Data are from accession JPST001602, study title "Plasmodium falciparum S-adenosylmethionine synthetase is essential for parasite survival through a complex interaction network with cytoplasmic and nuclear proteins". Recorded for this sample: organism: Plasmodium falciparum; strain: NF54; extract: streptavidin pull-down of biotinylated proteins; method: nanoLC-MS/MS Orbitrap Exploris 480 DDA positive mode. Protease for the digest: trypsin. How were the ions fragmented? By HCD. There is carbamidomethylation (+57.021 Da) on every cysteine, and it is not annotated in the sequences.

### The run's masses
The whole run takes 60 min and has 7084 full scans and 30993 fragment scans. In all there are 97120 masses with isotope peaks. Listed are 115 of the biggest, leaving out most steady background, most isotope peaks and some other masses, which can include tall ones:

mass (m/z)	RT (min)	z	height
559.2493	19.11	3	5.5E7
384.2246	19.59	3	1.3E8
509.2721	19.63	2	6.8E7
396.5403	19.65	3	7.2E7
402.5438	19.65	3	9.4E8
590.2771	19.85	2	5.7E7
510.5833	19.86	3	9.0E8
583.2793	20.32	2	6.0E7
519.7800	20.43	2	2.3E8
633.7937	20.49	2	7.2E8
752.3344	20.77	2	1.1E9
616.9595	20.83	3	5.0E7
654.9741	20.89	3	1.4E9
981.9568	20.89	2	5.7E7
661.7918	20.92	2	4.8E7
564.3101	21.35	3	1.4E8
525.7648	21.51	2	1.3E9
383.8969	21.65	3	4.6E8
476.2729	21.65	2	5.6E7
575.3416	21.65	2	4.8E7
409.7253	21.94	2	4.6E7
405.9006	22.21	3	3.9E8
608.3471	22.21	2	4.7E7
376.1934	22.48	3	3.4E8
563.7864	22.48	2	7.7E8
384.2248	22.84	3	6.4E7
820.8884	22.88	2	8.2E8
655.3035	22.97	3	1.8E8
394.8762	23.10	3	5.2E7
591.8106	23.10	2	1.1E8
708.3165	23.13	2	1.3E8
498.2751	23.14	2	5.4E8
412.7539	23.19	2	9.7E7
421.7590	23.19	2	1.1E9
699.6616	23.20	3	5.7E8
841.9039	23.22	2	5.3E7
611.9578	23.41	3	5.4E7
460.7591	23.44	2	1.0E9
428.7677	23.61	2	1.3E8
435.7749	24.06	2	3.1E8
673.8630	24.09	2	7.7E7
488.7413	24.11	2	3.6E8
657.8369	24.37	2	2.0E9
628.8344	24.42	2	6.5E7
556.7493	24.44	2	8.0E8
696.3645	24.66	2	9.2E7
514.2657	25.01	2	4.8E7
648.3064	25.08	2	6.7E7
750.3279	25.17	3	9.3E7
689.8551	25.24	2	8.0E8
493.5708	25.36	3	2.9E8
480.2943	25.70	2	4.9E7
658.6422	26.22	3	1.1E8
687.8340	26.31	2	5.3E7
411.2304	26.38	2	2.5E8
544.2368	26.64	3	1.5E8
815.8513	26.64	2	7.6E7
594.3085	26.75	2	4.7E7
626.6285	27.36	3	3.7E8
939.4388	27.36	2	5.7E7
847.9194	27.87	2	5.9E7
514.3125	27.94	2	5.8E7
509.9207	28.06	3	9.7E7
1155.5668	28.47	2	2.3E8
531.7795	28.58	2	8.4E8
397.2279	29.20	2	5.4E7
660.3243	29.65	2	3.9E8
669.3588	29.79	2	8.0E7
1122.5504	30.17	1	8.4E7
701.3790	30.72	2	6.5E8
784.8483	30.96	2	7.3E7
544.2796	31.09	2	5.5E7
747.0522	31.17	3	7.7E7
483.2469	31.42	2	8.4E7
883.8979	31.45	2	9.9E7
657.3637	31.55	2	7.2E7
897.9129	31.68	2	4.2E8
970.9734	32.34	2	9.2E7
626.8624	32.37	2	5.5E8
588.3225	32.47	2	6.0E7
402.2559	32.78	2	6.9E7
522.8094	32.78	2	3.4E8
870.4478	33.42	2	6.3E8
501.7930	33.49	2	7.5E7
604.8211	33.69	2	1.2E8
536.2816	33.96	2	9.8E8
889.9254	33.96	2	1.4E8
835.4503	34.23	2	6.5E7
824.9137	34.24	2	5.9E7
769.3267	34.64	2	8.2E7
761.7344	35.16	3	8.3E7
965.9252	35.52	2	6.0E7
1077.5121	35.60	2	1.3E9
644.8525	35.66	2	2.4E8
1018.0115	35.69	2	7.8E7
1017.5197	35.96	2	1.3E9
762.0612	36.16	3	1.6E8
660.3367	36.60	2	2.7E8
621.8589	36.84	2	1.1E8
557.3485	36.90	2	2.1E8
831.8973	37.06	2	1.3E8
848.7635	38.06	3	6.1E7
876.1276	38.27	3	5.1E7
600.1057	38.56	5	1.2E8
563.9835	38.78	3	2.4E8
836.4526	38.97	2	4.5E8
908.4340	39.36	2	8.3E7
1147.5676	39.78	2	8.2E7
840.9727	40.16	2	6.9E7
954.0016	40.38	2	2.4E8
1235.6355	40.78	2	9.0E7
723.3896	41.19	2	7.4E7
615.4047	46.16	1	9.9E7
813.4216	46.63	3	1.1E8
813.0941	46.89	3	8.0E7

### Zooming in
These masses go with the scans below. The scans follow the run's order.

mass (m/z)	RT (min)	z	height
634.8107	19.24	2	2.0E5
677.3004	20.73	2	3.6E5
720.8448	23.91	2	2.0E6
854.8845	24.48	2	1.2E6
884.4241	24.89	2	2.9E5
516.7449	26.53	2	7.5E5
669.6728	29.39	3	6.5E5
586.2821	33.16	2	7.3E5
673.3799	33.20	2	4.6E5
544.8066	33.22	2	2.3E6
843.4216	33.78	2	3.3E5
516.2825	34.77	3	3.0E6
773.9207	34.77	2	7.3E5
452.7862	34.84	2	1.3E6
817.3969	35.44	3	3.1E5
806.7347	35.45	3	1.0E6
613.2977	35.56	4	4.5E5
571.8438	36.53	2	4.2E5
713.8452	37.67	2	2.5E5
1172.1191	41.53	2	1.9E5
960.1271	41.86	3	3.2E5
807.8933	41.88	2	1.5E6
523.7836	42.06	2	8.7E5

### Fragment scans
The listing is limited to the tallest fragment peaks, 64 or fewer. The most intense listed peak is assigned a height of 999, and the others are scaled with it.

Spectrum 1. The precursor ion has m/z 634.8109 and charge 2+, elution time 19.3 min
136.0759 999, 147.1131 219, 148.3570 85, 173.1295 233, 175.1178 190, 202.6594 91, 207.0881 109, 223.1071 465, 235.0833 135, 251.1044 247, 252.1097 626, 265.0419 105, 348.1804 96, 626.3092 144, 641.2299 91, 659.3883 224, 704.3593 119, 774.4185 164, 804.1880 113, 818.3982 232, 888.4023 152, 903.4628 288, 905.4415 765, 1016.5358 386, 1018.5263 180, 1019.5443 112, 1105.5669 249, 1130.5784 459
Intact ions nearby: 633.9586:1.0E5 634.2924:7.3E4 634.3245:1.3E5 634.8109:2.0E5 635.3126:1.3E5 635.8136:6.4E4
Best candidate: YSISNNNDTIK (confidence 0.99)
Ions assigned: 147.1131 [y1] | 704.3593 [y6] | 818.3982 [y7] | 905.4415 [y8] | 1018.5263 [y9] | 1105.5669 [y10] | 251.1044 [b2] | 888.4023 [y8-NH3] | 223.1071 [a2] | 626.3092 [parent-NH3 2+] | 136.0759 [immonium Y]

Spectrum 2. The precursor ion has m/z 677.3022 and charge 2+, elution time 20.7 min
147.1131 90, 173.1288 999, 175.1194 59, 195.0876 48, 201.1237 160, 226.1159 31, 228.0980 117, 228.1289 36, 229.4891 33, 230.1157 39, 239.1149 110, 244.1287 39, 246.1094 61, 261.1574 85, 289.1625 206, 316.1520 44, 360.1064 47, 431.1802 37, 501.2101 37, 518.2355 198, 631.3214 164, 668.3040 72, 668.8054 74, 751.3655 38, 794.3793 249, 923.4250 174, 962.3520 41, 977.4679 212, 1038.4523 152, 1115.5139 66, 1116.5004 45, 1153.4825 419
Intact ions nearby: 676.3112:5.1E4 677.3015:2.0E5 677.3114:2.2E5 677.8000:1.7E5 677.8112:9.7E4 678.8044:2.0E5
Best candidate: SIDDEYINDNR (confidence 0.99)
Ions assigned: 175.1194 [y1] | 289.1625 [y2] | 518.2355 [y4] | 631.3214 [y5] | 794.3793 [y6] | 923.4250 [y7] | 1038.4523 [y8] | 1153.4825 [y9] | 201.1237 [b2] | 316.1520 [b3] | 431.1802 [b4] | 501.2101 [y4-NH3] | 173.1288 [a2] | 668.3040 [parent-H2O 2+] | 360.1064 [DDE internal] | 668.8054 [parent-H2O 2+ iso1]

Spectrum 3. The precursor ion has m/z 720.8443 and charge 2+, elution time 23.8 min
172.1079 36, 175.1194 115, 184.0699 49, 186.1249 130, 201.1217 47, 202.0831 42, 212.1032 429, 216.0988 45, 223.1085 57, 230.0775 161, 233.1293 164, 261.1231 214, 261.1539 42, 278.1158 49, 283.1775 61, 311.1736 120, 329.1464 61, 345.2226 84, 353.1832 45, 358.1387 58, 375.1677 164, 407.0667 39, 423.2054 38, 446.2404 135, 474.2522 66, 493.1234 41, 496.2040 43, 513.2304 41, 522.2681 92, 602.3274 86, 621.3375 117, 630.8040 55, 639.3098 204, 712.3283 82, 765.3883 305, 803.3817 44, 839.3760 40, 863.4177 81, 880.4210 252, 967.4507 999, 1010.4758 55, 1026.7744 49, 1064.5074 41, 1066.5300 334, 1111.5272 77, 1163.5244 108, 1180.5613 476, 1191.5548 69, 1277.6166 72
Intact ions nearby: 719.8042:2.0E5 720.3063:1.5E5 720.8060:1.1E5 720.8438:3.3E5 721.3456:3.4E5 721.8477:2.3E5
Best candidate: YPNVSDYQEAVR (confidence 0.99)
Ions assigned: 175.1194 [y1] | 345.2226 [y3] | 602.3274 [y5] | 765.3883 [y6] | 880.4210 [y7] | 967.4507 [y8] | 1066.5300 [y9] | 1180.5613 [y10] | 1277.6166 [y11] | 639.3098 [y11 2+] | 261.1231 [b2] | 375.1677 [b3] | 1163.5244 [y10-NH3] | 630.8040 [y11-NH3 2+] | 358.1387 [b3-NH3] | 233.1293 [a2] | 712.3283 [parent-NH3 2+] | 212.1032 [PN internal] | 311.1736 [PNV internal] | 329.1464 [QEA internal] | 513.2304 [PNVSD internal]

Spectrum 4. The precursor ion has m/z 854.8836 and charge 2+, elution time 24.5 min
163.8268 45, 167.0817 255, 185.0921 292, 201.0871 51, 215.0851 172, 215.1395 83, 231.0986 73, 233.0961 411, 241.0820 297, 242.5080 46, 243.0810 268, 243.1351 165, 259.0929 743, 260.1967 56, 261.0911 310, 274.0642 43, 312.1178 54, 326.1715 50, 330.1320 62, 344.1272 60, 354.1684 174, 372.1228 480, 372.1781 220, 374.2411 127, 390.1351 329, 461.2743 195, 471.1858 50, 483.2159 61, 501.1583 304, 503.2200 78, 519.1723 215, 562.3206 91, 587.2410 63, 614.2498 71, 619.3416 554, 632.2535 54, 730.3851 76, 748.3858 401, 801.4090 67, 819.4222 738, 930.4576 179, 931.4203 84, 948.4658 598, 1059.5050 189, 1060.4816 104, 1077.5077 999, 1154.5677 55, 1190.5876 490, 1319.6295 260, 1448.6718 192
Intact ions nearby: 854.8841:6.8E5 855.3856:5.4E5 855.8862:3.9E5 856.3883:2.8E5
Best candidate: EMEELEEAEGTSNLK (confidence 0.99)
Ions assigned: 260.1967 [y2] | 374.2411 [y3] | 461.2743 [y4] | 562.3206 [y5] | 619.3416 [y6] | 748.3858 [y7] | 819.4222 [y8] | 948.4658 [y9] | 1077.5077 [y10] | 1190.5876 [y11] | 1319.6295 [y12] | 1448.6718 [y13] | 261.0911 [b2] | 390.1351 [b3] | 519.1723 [b4] | 632.2535 [b5] | 730.3851 [y7-H2O] | 801.4090 [y8-H2O] | 930.4576 [y9-H2O] | 1059.5050 [y10-H2O] | 1060.4816 [y10-NH3] | 243.0810 [b2-H2O] | 372.1228 [b3-H2O] | 501.1583 [b4-H2O] | 614.2498 [b5-H2O] | 233.0961 [a2] | 201.0871 [EA internal] | 215.1395 [EL-CO internal] | 231.0986 [EE-CO internal] | 241.0820 [EE-H2O internal] | 243.1351 [EL internal] | 259.0929 [EE internal] | 312.1178 [EEA-H2O internal] | 330.1320 [EEA internal] | 354.1684 [EEL-H2O internal] | 372.1781 [EEL internal] | 503.2200 [MEEL internal]

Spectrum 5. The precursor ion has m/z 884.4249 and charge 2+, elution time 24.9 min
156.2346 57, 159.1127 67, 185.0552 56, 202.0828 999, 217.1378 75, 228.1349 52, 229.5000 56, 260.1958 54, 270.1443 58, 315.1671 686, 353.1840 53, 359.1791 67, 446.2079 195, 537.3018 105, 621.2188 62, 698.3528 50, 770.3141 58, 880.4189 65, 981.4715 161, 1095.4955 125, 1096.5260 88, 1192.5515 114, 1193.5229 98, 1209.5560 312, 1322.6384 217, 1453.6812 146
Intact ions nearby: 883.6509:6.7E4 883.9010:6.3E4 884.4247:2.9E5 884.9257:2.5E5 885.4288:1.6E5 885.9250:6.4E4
Best candidate: SNIMINNTNNDNYIK (confidence 0.99)
Ions assigned: 260.1958 [y2] | 537.3018 [y4] | 880.4189 [y7] | 981.4715 [y8] | 1095.4955 [y9] | 1209.5560 [y10] | 1322.6384 [y11] | 1453.6812 [y12] | 202.0828 [b2] | 315.1671 [b3] | 446.2079 [b4] | 185.0552 [b2-NH3] | 228.1349 [NI internal]

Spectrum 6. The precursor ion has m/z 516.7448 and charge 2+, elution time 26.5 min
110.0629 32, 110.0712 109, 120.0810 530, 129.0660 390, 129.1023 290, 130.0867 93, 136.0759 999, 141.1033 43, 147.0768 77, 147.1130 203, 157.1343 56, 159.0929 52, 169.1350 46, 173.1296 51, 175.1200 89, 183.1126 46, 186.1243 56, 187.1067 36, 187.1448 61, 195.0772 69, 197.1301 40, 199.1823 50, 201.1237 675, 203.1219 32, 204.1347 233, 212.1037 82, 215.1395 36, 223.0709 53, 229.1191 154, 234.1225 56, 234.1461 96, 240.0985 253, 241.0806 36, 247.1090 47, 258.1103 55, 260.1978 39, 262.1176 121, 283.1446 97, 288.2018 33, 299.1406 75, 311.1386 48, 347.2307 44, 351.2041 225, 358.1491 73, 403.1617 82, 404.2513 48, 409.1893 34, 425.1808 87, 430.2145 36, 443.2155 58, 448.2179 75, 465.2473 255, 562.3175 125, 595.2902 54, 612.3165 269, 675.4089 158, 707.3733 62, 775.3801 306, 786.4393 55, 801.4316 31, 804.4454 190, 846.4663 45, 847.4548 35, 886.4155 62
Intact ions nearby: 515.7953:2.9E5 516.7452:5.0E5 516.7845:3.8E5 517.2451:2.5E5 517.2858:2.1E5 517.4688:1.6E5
Best candidate: EQYFNFGK (confidence 0.99)
Ions assigned: 147.1130 [y1] | 204.1347 [y2] | 351.2041 [y3] | 465.2473 [y4] | 612.3165 [y5] | 775.3801 [y6] | 258.1103 [b2] | 129.1023 [y1-H2O] | 130.0867 [y1-NH3] | 186.1243 [y2-H2O] | 187.1067 [y2-NH3] | 448.2179 [y4-NH3] | 595.2902 [y5-NH3] | 886.4155 [y7-NH3] | 240.0985 [b2-H2O] | 241.0806 [b2-NH3] | 403.1617 [b3-H2O] | 234.1225 [FN-CO internal] | 262.1176 [FN internal] | 283.1446 [YF-CO internal] | 311.1386 [YF internal] | 409.1893 [FNF internal] | 425.1808 [YFN internal] | 120.0810 [immonium F] | 136.0759 [immonium Y]

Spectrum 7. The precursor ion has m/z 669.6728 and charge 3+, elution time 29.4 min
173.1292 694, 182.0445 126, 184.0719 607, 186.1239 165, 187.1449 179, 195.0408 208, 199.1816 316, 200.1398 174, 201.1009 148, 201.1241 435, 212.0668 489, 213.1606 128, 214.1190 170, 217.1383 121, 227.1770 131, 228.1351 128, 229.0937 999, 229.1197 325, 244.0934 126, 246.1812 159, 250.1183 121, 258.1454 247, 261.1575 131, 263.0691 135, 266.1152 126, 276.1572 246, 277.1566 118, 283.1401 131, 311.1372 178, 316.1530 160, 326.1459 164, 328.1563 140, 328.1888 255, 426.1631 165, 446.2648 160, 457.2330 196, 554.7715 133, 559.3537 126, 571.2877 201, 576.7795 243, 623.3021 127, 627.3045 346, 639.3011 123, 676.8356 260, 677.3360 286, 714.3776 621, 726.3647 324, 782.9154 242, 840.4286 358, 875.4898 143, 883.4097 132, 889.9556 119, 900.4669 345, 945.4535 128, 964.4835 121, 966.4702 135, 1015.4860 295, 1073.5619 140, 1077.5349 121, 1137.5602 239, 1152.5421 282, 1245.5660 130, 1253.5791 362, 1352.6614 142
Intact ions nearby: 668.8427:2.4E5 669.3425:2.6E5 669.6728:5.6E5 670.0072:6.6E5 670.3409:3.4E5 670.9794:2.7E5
Best candidate: NNVDIVVTHDWPNNIEK (confidence 0.99)
Ions assigned: 276.1572 [y2] | 714.3776 [y6] | 900.4669 [y7] | 1015.4860 [y8] | 1152.5421 [y9] | 576.7795 [y9 2+] | 1253.5791 [y10] | 627.3045 [y10 2+] | 1352.6614 [y11] | 676.8356 [y11 2+] | 726.3647 [y12 2+] | 782.9154 [y13 2+] | 840.4286 [y14 2+] | 889.9556 [y15 2+] | 229.0937 [b2] | 328.1563 [b3] | 258.1454 [y2-H2O] | 212.0668 [b2-NH3] | 311.1372 [b3-NH3] | 426.1631 [b4-NH3] | 201.1009 [a2] | 173.1292 [VT-CO internal] | 186.1239 [NV-CO internal] | 200.1398 [NI-CO internal] | 201.1241 [VT internal] | 213.1606 [IV internal] | 214.1190 [NV internal] | 228.1351 [NI internal] | 229.1197 [DI internal] | 326.1459 [PNN internal] | 328.1888 [VDI internal] | 677.3360 [y11 2+ iso1]

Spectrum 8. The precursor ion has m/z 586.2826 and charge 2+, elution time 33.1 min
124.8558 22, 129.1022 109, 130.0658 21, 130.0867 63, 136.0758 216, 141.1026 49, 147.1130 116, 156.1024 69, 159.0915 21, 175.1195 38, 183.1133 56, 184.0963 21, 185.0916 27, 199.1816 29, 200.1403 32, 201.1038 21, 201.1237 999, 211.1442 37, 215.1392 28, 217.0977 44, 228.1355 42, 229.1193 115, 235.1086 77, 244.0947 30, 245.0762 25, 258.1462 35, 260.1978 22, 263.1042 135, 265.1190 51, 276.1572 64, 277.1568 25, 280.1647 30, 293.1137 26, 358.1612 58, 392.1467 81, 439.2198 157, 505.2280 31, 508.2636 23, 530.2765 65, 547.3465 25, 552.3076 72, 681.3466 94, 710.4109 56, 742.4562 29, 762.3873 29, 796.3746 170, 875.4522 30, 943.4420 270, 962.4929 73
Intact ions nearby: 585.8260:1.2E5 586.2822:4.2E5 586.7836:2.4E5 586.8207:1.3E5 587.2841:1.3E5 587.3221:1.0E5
Best candidate: DIFDEIYEK (confidence 0.99)
Ions assigned: 147.1130 [y1] | 276.1572 [y2] | 439.2198 [y3] | 552.3076 [y4] | 681.3466 [y5] | 796.3746 [y6] | 943.4420 [y7] | 229.1193 [b2] | 129.1022 [y1-H2O] | 130.0867 [y1-NH3] | 258.1462 [y2-H2O] | 201.1237 [a2] | 235.1086 [FD-CO internal] | 245.0762 [DE internal] | 263.1042 [FD internal] | 265.1190 [YE-CO internal] | 277.1568 [IY internal] | 293.1137 [YE internal] | 358.1612 [DEI internal] | 392.1467 [FDE internal] | 505.2280 [IFDE internal] | 136.0758 [immonium Y]

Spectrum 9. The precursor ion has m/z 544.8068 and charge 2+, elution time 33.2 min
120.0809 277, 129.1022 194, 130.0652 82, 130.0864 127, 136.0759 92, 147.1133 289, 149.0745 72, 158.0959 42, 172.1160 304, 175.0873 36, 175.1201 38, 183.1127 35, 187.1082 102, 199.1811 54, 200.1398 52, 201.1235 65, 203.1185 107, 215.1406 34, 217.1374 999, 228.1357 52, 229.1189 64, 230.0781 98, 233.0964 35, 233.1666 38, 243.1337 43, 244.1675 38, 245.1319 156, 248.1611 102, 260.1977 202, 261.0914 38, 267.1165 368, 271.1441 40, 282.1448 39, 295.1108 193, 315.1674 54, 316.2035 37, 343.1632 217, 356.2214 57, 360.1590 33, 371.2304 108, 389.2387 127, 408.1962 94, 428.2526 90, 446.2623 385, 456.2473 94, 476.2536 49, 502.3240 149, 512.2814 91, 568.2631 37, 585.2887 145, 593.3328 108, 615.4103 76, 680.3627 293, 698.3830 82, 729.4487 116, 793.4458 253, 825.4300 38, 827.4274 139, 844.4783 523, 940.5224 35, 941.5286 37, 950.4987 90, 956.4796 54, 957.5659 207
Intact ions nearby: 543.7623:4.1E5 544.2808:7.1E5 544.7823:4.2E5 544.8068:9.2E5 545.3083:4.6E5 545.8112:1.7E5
Best candidate: MLDNIIEIK (confidence 0.99)
Ions assigned: 147.1133 [y1] | 260.1977 [y2] | 389.2387 [y3] | 502.3240 [y4] | 615.4103 [y5] | 729.4487 [y6] | 844.4783 [y7] | 957.5659 [y8] | 245.1319 [b2] | 360.1590 [b3] | 129.1022 [y1-H2O] | 130.0864 [y1-NH3] | 371.2304 [y3-H2O] | 356.2214 [y6-H2O 2+] | 940.5224 [y8-NH3] | 217.1374 [a2] | 343.1632 [LDN internal] | 456.2473 [LDNI internal] | 941.5286 [y8-NH3 iso1]

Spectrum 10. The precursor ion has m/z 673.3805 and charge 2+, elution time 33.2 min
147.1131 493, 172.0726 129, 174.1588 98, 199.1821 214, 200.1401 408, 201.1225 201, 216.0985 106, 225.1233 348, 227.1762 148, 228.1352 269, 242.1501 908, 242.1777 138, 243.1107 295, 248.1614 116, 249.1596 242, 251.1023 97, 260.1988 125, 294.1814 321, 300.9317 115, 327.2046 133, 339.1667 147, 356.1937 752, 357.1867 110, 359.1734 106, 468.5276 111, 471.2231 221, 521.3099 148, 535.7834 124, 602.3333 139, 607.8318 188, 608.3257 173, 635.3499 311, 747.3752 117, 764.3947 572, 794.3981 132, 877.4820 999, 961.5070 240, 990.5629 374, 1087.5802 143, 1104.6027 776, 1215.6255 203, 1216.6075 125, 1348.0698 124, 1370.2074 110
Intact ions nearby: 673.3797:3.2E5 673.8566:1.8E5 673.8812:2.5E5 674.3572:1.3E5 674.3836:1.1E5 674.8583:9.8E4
Best candidate: IQNIIENNIFK (confidence 0.99)
Ions assigned: 147.1131 [y1] | 294.1814 [y2] | 521.3099 [y4] | 635.3499 [y5] | 764.3947 [y6] | 877.4820 [y7] | 990.5629 [y8] | 1104.6027 [y9] | 242.1501 [b2] | 356.1937 [b3] | 747.3752 [y6-NH3] | 1087.5802 [y9-NH3] | 607.8318 [y10-H2O 2+] | 608.3257 [y10-NH3 2+] | 225.1233 [b2-NH3] | 339.1667 [b3-NH3] | 199.1821 [II-CO internal] | 200.1401 [NI-CO internal] | 227.1762 [II internal] | 228.1352 [NI internal] | 243.1107 [QN internal] | 471.2231 [IENN internal]

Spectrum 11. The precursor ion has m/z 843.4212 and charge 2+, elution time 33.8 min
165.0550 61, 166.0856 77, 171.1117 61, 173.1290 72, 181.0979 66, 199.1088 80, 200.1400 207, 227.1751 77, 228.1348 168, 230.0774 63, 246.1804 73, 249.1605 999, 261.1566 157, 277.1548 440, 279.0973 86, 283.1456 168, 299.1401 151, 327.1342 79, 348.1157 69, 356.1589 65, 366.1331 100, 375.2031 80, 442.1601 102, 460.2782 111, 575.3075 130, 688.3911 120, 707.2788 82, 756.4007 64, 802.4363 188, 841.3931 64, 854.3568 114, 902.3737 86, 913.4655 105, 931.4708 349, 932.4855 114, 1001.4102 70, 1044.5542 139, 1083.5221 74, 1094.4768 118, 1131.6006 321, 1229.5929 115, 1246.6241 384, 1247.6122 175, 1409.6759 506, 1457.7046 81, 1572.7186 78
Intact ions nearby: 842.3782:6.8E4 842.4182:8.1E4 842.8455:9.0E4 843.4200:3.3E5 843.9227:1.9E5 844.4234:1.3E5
Best candidate: IYYDSIENLDDVVK (confidence 0.99)
Ions assigned: 246.1804 [y2] | 460.2782 [y4] | 575.3075 [y5] | 688.3911 [y6] | 802.4363 [y7] | 931.4708 [y8] | 1044.5542 [y9] | 1131.6006 [y10] | 1246.6241 [y11] | 1409.6759 [y12] | 1572.7186 [y13] | 277.1548 [b2] | 913.4655 [y8-H2O] | 1229.5929 [y11-NH3] | 249.1605 [a2] | 200.1400 [NL-CO internal] | 228.1348 [NL internal] | 279.0973 [YD internal] | 299.1401 [YY-CO internal] | 327.1342 [YY internal] | 366.1331 [YDS internal] | 442.1601 [YYD internal]

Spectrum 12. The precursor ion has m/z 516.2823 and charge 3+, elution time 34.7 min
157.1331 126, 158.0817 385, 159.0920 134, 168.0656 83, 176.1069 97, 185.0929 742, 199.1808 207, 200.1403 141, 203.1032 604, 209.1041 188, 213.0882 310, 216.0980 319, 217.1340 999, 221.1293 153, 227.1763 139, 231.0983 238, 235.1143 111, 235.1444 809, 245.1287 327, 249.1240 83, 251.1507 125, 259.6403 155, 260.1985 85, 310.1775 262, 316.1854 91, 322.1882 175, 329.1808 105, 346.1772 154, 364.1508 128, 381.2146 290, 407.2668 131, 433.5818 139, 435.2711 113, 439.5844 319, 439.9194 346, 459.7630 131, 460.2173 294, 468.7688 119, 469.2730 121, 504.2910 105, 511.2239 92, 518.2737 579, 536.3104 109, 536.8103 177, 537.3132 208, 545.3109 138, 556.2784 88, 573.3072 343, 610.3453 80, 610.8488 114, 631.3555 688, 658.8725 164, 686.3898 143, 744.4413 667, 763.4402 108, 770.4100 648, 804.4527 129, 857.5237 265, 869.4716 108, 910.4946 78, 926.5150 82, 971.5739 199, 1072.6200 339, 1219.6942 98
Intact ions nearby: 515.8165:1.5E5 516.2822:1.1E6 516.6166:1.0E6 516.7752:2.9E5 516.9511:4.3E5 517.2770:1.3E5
Best candidate: ETPFTNILIHAYK (confidence 0.99)
Ions assigned: 310.1775 [y2] | 381.2146 [y3] | 518.2737 [y4] | 259.6403 [y4 2+] | 631.3555 [y5] | 316.1854 [y5 2+] | 744.4413 [y6] | 857.5237 [y7] | 971.5739 [y8] | 1072.6200 [y9] | 536.8103 [y9 2+] | 1219.6942 [y10] | 610.3453 [y10 2+] | 658.8725 [y11 2+] | 439.5844 [y11 3+] | 231.0983 [b2] | 213.0882 [b2-H2O] | 203.1032 [a2] | 322.1882 [IHA internal] | 329.1808 [TNI internal] | 346.1772 [TPF internal] | 435.2711 [LIHA internal] | 460.2173 [PFTN internal] | 573.3072 [PFTNI internal] | 686.3898 [PFTNIL internal] | 439.9194 [y11 3+ iso1] | 537.3132 [y9 2+ iso1] | 610.8488 [y10 2+ iso1]

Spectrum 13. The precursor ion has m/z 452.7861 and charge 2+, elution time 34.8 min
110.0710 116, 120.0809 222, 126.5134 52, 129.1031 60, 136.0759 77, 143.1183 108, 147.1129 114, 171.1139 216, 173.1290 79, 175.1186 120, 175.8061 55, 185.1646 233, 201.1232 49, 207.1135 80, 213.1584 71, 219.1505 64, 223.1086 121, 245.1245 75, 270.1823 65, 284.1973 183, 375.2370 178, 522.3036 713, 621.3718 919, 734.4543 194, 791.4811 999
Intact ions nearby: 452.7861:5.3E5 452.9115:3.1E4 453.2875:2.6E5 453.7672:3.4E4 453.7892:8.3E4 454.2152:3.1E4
Best candidate: IGIVFLSR (confidence 0.99)
Ions assigned: 175.1186 [y1] | 375.2370 [y3] | 522.3036 [y4] | 621.3718 [y5] | 734.4543 [y6] | 791.4811 [y7] | 171.1139 [b2] | 284.1973 [b3] | 245.1245 [y2-NH3] | 143.1183 [a2] | 173.1290 [LS-CO internal] | 185.1646 [IV-CO internal] | 201.1232 [LS internal] | 213.1584 [IV internal] | 270.1823 [GIV internal] | 120.0809 [immonium F]

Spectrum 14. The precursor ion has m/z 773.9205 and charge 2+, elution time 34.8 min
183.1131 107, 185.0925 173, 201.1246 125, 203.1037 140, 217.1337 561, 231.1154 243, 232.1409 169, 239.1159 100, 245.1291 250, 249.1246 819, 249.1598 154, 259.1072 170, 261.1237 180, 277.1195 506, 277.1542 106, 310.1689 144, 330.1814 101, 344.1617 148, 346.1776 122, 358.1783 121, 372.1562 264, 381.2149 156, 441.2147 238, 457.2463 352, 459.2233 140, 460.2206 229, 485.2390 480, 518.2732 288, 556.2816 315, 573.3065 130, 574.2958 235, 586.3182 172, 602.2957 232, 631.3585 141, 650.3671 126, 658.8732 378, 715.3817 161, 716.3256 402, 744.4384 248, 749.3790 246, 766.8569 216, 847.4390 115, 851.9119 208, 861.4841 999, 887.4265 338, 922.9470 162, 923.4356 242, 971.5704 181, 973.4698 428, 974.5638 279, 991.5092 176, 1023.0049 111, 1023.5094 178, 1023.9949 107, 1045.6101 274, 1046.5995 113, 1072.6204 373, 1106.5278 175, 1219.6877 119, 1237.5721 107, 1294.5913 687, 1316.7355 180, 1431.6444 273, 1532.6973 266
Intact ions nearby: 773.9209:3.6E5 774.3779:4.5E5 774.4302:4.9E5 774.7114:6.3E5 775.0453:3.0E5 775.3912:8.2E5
Same neutral mass as scan 12, at another charge and at about the same time. Recurring here: scan 12's y3, y4, y5, y6, y8, y9, y10 and y11 2+.
Best candidate: ETPFTNILIHAYK (confidence 0.90)
Ions assigned: 381.2149 [y3] | 518.2732 [y4] | 631.3585 [y5] | 744.4384 [y6] | 971.5704 [y8] | 1072.6204 [y9] | 1219.6877 [y10] | 1316.7355 [y11] | 658.8732 [y11 2+] | 650.3671 [y11-NH3 2+] | 203.1037 [a2]

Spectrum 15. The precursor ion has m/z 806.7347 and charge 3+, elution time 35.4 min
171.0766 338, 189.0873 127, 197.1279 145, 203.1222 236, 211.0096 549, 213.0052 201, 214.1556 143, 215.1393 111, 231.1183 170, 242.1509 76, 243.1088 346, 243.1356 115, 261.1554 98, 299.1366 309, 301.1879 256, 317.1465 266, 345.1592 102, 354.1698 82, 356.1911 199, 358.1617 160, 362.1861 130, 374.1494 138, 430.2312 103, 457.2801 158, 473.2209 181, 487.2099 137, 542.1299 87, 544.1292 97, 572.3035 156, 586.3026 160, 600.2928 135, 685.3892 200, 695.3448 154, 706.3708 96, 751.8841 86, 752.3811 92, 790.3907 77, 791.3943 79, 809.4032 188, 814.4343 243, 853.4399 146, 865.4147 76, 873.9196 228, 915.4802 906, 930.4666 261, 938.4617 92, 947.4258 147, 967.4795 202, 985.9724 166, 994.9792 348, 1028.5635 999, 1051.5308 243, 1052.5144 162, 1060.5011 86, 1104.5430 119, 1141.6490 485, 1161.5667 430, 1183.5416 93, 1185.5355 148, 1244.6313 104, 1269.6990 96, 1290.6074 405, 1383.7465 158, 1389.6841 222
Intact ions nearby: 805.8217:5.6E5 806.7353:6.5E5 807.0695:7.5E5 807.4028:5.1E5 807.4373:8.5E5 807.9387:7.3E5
Best candidate: STQIEIEDIVEGHNFSETLTR (confidence 0.99)
Ions assigned: 706.3708 [y6] | 853.4399 [y7] | 967.4795 [y8] | 1104.5430 [y9] | 1161.5667 [y10] | 1290.6074 [y11] | 1389.6841 [y12] | 695.3448 [y12 2+] | 751.8841 [y13 2+] | 809.4032 [y14 2+] | 873.9196 [y15 2+] | 930.4666 [y16 2+] | 994.9792 [y17 2+] | 1051.5308 [y18 2+] | 189.0873 [b2] | 317.1465 [b3] | 430.2312 [b4] | 865.4147 [y15-NH3 2+] | 985.9724 [y17-H2O 2+] | 171.0766 [b2-H2O] | 299.1366 [b3-H2O] | 358.1617 [IED internal] | 752.3811 [y13 2+ iso1]

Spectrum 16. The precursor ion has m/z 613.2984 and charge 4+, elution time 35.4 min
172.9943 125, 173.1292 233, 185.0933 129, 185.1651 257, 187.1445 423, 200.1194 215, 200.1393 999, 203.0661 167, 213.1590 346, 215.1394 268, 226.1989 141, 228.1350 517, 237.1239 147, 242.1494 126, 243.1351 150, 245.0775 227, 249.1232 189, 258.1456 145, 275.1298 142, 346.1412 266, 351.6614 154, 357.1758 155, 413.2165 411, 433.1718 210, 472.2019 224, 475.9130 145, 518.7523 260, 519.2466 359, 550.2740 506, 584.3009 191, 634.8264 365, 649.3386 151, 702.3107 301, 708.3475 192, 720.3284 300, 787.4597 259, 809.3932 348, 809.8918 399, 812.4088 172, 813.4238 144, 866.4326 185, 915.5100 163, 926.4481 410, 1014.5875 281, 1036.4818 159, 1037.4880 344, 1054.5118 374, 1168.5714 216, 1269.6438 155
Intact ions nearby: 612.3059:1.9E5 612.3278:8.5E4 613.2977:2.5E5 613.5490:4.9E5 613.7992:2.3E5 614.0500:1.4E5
Best candidate: NIEDFTISDFTIQNYVHHEK (confidence 0.99)
Ions assigned: 413.2165 [y3] | 550.2740 [y4] | 649.3386 [y5] | 812.4088 [y6] | 926.4481 [y7] | 1054.5118 [y8] | 584.3009 [y9 2+] | 634.8264 [y10 2+] | 708.3475 [y11 2+] | 809.3932 [y13 2+] | 1168.5714 [y19 2+] | 228.1350 [b2] | 357.1758 [b3] | 472.2019 [b4] | 720.3284 [b6] | 258.1456 [y2-H2O] | 1036.4818 [y8-H2O] | 1037.4880 [y8-NH3] | 518.7523 [y8-H2O 2+] | 519.2466 [y8-NH3 2+] | 702.3107 [b6-H2O] | 200.1393 [a2] | 187.1445 [TI-CO internal] | 203.0661 [SD internal] | 215.1394 [TI internal] | 242.1494 [IQ internal] | 243.1351 [IE internal] | 245.0775 [ED internal] | 249.1232 [FT internal] | 809.8918 [y13 2+ iso1]

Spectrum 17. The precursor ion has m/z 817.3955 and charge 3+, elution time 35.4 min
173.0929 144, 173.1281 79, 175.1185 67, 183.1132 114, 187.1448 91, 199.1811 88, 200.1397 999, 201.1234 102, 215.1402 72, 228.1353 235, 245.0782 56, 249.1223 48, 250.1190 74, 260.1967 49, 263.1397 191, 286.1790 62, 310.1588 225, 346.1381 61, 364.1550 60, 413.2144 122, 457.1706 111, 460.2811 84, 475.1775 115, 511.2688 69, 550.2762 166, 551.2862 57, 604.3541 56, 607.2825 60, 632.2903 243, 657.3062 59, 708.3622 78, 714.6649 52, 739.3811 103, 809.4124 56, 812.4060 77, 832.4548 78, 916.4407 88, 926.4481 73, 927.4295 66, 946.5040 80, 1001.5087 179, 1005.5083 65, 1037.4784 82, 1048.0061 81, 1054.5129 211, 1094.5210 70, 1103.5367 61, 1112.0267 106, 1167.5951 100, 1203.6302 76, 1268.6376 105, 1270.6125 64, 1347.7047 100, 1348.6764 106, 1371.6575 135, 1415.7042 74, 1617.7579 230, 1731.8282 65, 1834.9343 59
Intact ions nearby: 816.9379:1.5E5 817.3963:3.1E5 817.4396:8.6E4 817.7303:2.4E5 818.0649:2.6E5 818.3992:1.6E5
The same neutral mass as scan 16, at another charge and at about the same time. Recurring here: that scan's b2, y3, y4, y6, y7, y8 and y11 2+.
Best candidate: NIEDFTISDFTIQNYVHHEK (confidence 0.99)
Ions assigned: 413.2144 [y3] | 550.2762 [y4] | 812.4060 [y6] | 926.4481 [y7] | 1054.5129 [y8] | 1167.5951 [y9] | 1268.6376 [y10] | 1415.7042 [y11] | 708.3622 [y11 2+] | 1617.7579 [y13] | 916.4407 [y15 2+] | 1112.0267 [y18 2+] | 228.1353 [b2] | 1037.4784 [y8-NH3] | 200.1397 [a2] | 173.1281 [IS-CO internal] | 183.1132 [IS-H2O internal] | 187.1448 [TI-CO internal] | 201.1234 [IS internal] | 215.1402 [TI internal] | 245.0782 [ED internal] | 249.1223 [FT internal] | 263.1397 [YV internal]

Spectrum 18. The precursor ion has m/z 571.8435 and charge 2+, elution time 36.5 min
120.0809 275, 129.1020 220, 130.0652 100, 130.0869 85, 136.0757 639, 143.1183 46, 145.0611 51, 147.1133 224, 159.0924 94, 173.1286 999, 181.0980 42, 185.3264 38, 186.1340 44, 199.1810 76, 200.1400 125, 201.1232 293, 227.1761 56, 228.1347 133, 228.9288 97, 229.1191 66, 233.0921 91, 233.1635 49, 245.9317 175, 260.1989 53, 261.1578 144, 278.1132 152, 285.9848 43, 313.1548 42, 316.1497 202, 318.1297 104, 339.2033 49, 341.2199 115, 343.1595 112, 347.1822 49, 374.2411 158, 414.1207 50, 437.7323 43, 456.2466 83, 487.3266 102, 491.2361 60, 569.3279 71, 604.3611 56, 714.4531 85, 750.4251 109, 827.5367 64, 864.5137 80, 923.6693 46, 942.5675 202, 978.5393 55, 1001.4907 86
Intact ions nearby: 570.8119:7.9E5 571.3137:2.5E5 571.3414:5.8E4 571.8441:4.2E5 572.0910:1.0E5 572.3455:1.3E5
Best candidate: SLDINLLLNK (confidence 0.99)
Ions assigned: 147.1133 [y1] | 261.1578 [y2] | 374.2411 [y3] | 487.3266 [y4] | 714.4531 [y6] | 827.5367 [y7] | 942.5675 [y8] | 201.1232 [b2] | 316.1497 [b3] | 129.1020 [y1-H2O] | 130.0869 [y1-NH3] | 864.5137 [b8-H2O] | 173.1286 [a2] | 199.1810 [LL-CO internal] | 200.1400 [IN-CO internal] | 227.1761 [LL internal] | 228.1347 [IN internal] | 229.1191 [LD internal] | 341.2199 [INL internal] | 343.1595 [DIN internal] | 456.2466 [LDIN internal]

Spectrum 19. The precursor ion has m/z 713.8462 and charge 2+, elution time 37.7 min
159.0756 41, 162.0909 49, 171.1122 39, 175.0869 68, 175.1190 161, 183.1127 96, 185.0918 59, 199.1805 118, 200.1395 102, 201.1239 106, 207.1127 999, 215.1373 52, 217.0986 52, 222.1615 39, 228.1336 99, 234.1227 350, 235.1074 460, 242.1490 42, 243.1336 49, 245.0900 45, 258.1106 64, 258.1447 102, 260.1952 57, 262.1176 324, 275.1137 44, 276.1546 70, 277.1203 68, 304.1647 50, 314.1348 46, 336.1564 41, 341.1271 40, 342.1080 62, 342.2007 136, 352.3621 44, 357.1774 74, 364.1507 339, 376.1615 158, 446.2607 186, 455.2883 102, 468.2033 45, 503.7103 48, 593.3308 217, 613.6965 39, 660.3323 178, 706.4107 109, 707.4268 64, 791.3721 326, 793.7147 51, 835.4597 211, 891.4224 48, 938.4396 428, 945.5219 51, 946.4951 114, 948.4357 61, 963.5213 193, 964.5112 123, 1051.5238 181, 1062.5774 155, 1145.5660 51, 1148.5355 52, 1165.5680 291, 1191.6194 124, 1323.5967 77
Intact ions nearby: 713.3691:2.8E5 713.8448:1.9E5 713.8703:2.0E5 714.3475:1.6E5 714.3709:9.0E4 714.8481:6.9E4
Best candidate: NFNLFMNELER (confidence 0.99)
Ions assigned: 175.1190 [y1] | 304.1647 [y2] | 660.3323 [y5] | 791.3721 [y6] | 938.4396 [y7] | 1051.5238 [y8] | 1165.5680 [y9] | 262.1176 [b2] | 376.1615 [b3] | 1148.5355 [y9-NH3] | 245.0900 [b2-NH3] | 234.1227 [a2] | 357.1774 [NEL internal]
Probably mixed in: SFEVQEIFGIEK (2+), giving 235.1074 [b2] | 276.1546 [y2] | 364.1507 [b3] | 446.2607 [y4] | 593.3308 [y5] | 706.4107 [y6] | 835.4597 [y7] | 963.5213 [y8] | 1062.5774 [y9] | 1191.6194 [y10]

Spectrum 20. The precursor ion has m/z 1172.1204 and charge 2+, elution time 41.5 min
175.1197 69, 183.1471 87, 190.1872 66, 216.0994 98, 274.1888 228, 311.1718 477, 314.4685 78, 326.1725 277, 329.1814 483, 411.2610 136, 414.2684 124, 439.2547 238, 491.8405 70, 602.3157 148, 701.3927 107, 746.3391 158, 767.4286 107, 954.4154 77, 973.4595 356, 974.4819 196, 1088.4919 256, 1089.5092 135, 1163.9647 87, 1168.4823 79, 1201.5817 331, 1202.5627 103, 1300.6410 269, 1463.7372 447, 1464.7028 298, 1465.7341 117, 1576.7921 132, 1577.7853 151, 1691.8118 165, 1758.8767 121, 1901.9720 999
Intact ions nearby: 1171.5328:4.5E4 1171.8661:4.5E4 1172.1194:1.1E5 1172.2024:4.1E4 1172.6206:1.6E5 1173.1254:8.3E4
Best candidate: ISQIPLDIYVIDNINENDVR (confidence 0.99)
Ions assigned: 175.1197 [y1] | 274.1888 [y2] | 746.3391 [y6] | 973.4595 [y8] | 1088.4919 [y9] | 1201.5817 [y10] | 1300.6410 [y11] | 1463.7372 [y12] | 1576.7921 [y13] | 1691.8118 [y14] | 1901.9720 [y16] | 329.1814 [b3] | 767.4286 [b7] | 311.1718 [b3-H2O] | 216.0994 [SQ internal] | 326.1725 [PLD internal] | 439.2547 [IPLD internal] | 602.3157 [PLDIY internal] | 1577.7853 [y13 iso1]

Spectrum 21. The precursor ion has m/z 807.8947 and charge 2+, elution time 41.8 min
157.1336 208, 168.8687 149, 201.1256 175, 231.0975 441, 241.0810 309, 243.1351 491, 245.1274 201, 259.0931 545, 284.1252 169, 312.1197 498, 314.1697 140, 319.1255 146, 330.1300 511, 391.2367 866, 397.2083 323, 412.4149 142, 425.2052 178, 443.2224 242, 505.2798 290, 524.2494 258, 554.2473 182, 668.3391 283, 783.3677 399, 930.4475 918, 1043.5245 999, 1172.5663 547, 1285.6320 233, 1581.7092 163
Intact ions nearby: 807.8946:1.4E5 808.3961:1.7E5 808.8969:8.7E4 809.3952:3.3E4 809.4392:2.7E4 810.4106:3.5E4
Best candidate: EEALELFDYNPFK (confidence 0.99)
Ions assigned: 391.2367 [y3] | 505.2798 [y4] | 668.3391 [y5] | 783.3677 [y6] | 930.4475 [y7] | 1043.5245 [y8] | 1172.5663 [y9] | 1285.6320 [y10] | 259.0931 [b2] | 330.1300 [b3] | 443.2224 [b4] | 241.0810 [b2-H2O] | 312.1197 [b3-H2O] | 425.2052 [b4-H2O] | 554.2473 [b5-H2O] | 231.0975 [a2] | 243.1351 [LE internal] | 245.1274 [PF internal] | 314.1697 [EAL internal]

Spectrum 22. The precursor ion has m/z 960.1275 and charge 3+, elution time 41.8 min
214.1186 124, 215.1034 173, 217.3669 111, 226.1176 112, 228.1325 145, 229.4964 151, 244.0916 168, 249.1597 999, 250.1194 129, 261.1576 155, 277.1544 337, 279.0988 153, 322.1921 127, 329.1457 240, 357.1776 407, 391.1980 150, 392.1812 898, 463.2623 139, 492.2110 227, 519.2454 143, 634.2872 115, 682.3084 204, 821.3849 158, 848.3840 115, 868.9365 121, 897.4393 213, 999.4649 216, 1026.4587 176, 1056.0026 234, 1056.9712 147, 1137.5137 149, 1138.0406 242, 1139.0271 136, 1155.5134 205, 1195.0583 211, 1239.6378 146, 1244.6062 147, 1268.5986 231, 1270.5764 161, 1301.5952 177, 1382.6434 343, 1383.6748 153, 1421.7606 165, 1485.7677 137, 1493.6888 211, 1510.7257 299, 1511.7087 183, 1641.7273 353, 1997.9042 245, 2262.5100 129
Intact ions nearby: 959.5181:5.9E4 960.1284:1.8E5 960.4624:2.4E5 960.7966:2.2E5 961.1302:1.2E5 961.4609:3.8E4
Best candidate: IYDVNYINELMQNLEESKYEENK (confidence 0.99)
Ions assigned: 261.1576 [y2] | 519.2454 [y4] | 682.3084 [y5] | 897.4393 [y7] | 1026.4587 [y8] | 1155.5134 [y9] | 1268.5986 [y10] | 1382.6434 [y11] | 1510.7257 [y12] | 1641.7273 [y13] | 821.3849 [y13 2+] | 1997.9042 [y16] | 999.4649 [y16 2+] | 1056.0026 [y17 2+] | 1137.5137 [y18 2+] | 1301.5952 [y21 2+] | 277.1544 [b2] | 392.1812 [b3] | 1493.6888 [y12-NH3] | 249.1597 [a2] | 214.1186 [VN internal] | 215.1034 [DV internal] | 228.1325 [IN internal] | 244.0916 [NE internal] | 279.0988 [YD internal] | 329.1457 [DVN internal] | 357.1776 [INE internal] | 391.1980 [NYI internal] | 492.2110 [YDVN internal]

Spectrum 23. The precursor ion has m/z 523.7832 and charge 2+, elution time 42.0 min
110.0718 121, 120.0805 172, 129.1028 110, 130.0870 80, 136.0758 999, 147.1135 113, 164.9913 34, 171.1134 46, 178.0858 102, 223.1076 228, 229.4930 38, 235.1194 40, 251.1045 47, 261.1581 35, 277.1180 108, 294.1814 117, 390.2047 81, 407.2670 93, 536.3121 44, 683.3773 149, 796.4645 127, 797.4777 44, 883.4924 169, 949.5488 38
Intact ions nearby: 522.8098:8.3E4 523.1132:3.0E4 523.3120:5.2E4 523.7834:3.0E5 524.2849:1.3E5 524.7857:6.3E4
Best candidate: YSLFELFK (confidence 0.99)
Ions assigned: 147.1135 [y1] | 294.1814 [y2] | 407.2670 [y3] | 536.3121 [y4] | 683.3773 [y5] | 796.4645 [y6] | 883.4924 [y7] | 251.1045 [b2] | 129.1028 [y1-H2O] | 130.0870 [y1-NH3] | 223.1076 [a2] | 277.1180 [FE internal] | 390.2047 [LFE internal] | 120.0805 [immonium F] | 136.0758 [immonium Y]

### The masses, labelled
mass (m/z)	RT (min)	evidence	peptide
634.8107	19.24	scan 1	YSISNNNDTIK
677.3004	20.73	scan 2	SIDDEYINDNR
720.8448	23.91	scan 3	YPNVSDYQEAVR
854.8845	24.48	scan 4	EMEELEEAEGTSNLK
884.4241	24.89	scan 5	SNIMINNTNNDNYIK
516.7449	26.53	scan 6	EQYFNFGK
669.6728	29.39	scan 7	NNVDIVVTHDWPNNIEK
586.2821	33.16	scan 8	DIFDEIYEK
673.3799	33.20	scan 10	IQNIIENNIFK
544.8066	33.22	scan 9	MLDNIIEIK
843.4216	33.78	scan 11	IYYDSIENLDDVVK
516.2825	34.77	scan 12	ETPFTNILIHAYK
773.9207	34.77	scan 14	ETPFTNILIHAYK
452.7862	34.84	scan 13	IGIVFLSR
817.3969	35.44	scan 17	NIEDFTISDFTIQNYVHHEK
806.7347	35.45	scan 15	STQIEIEDIVEGHNFSETLTR
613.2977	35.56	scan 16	NIEDFTISDFTIQNYVHHEK
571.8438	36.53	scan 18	SLDINLLLNK
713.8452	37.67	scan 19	NFNLFMNELER
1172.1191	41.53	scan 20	ISQIPLDIYVIDNINENDVR
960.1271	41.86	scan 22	IYDVNYINELMQNLEESKYEENK
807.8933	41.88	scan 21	EEALELFDYNPFK
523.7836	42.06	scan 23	YSLFELFK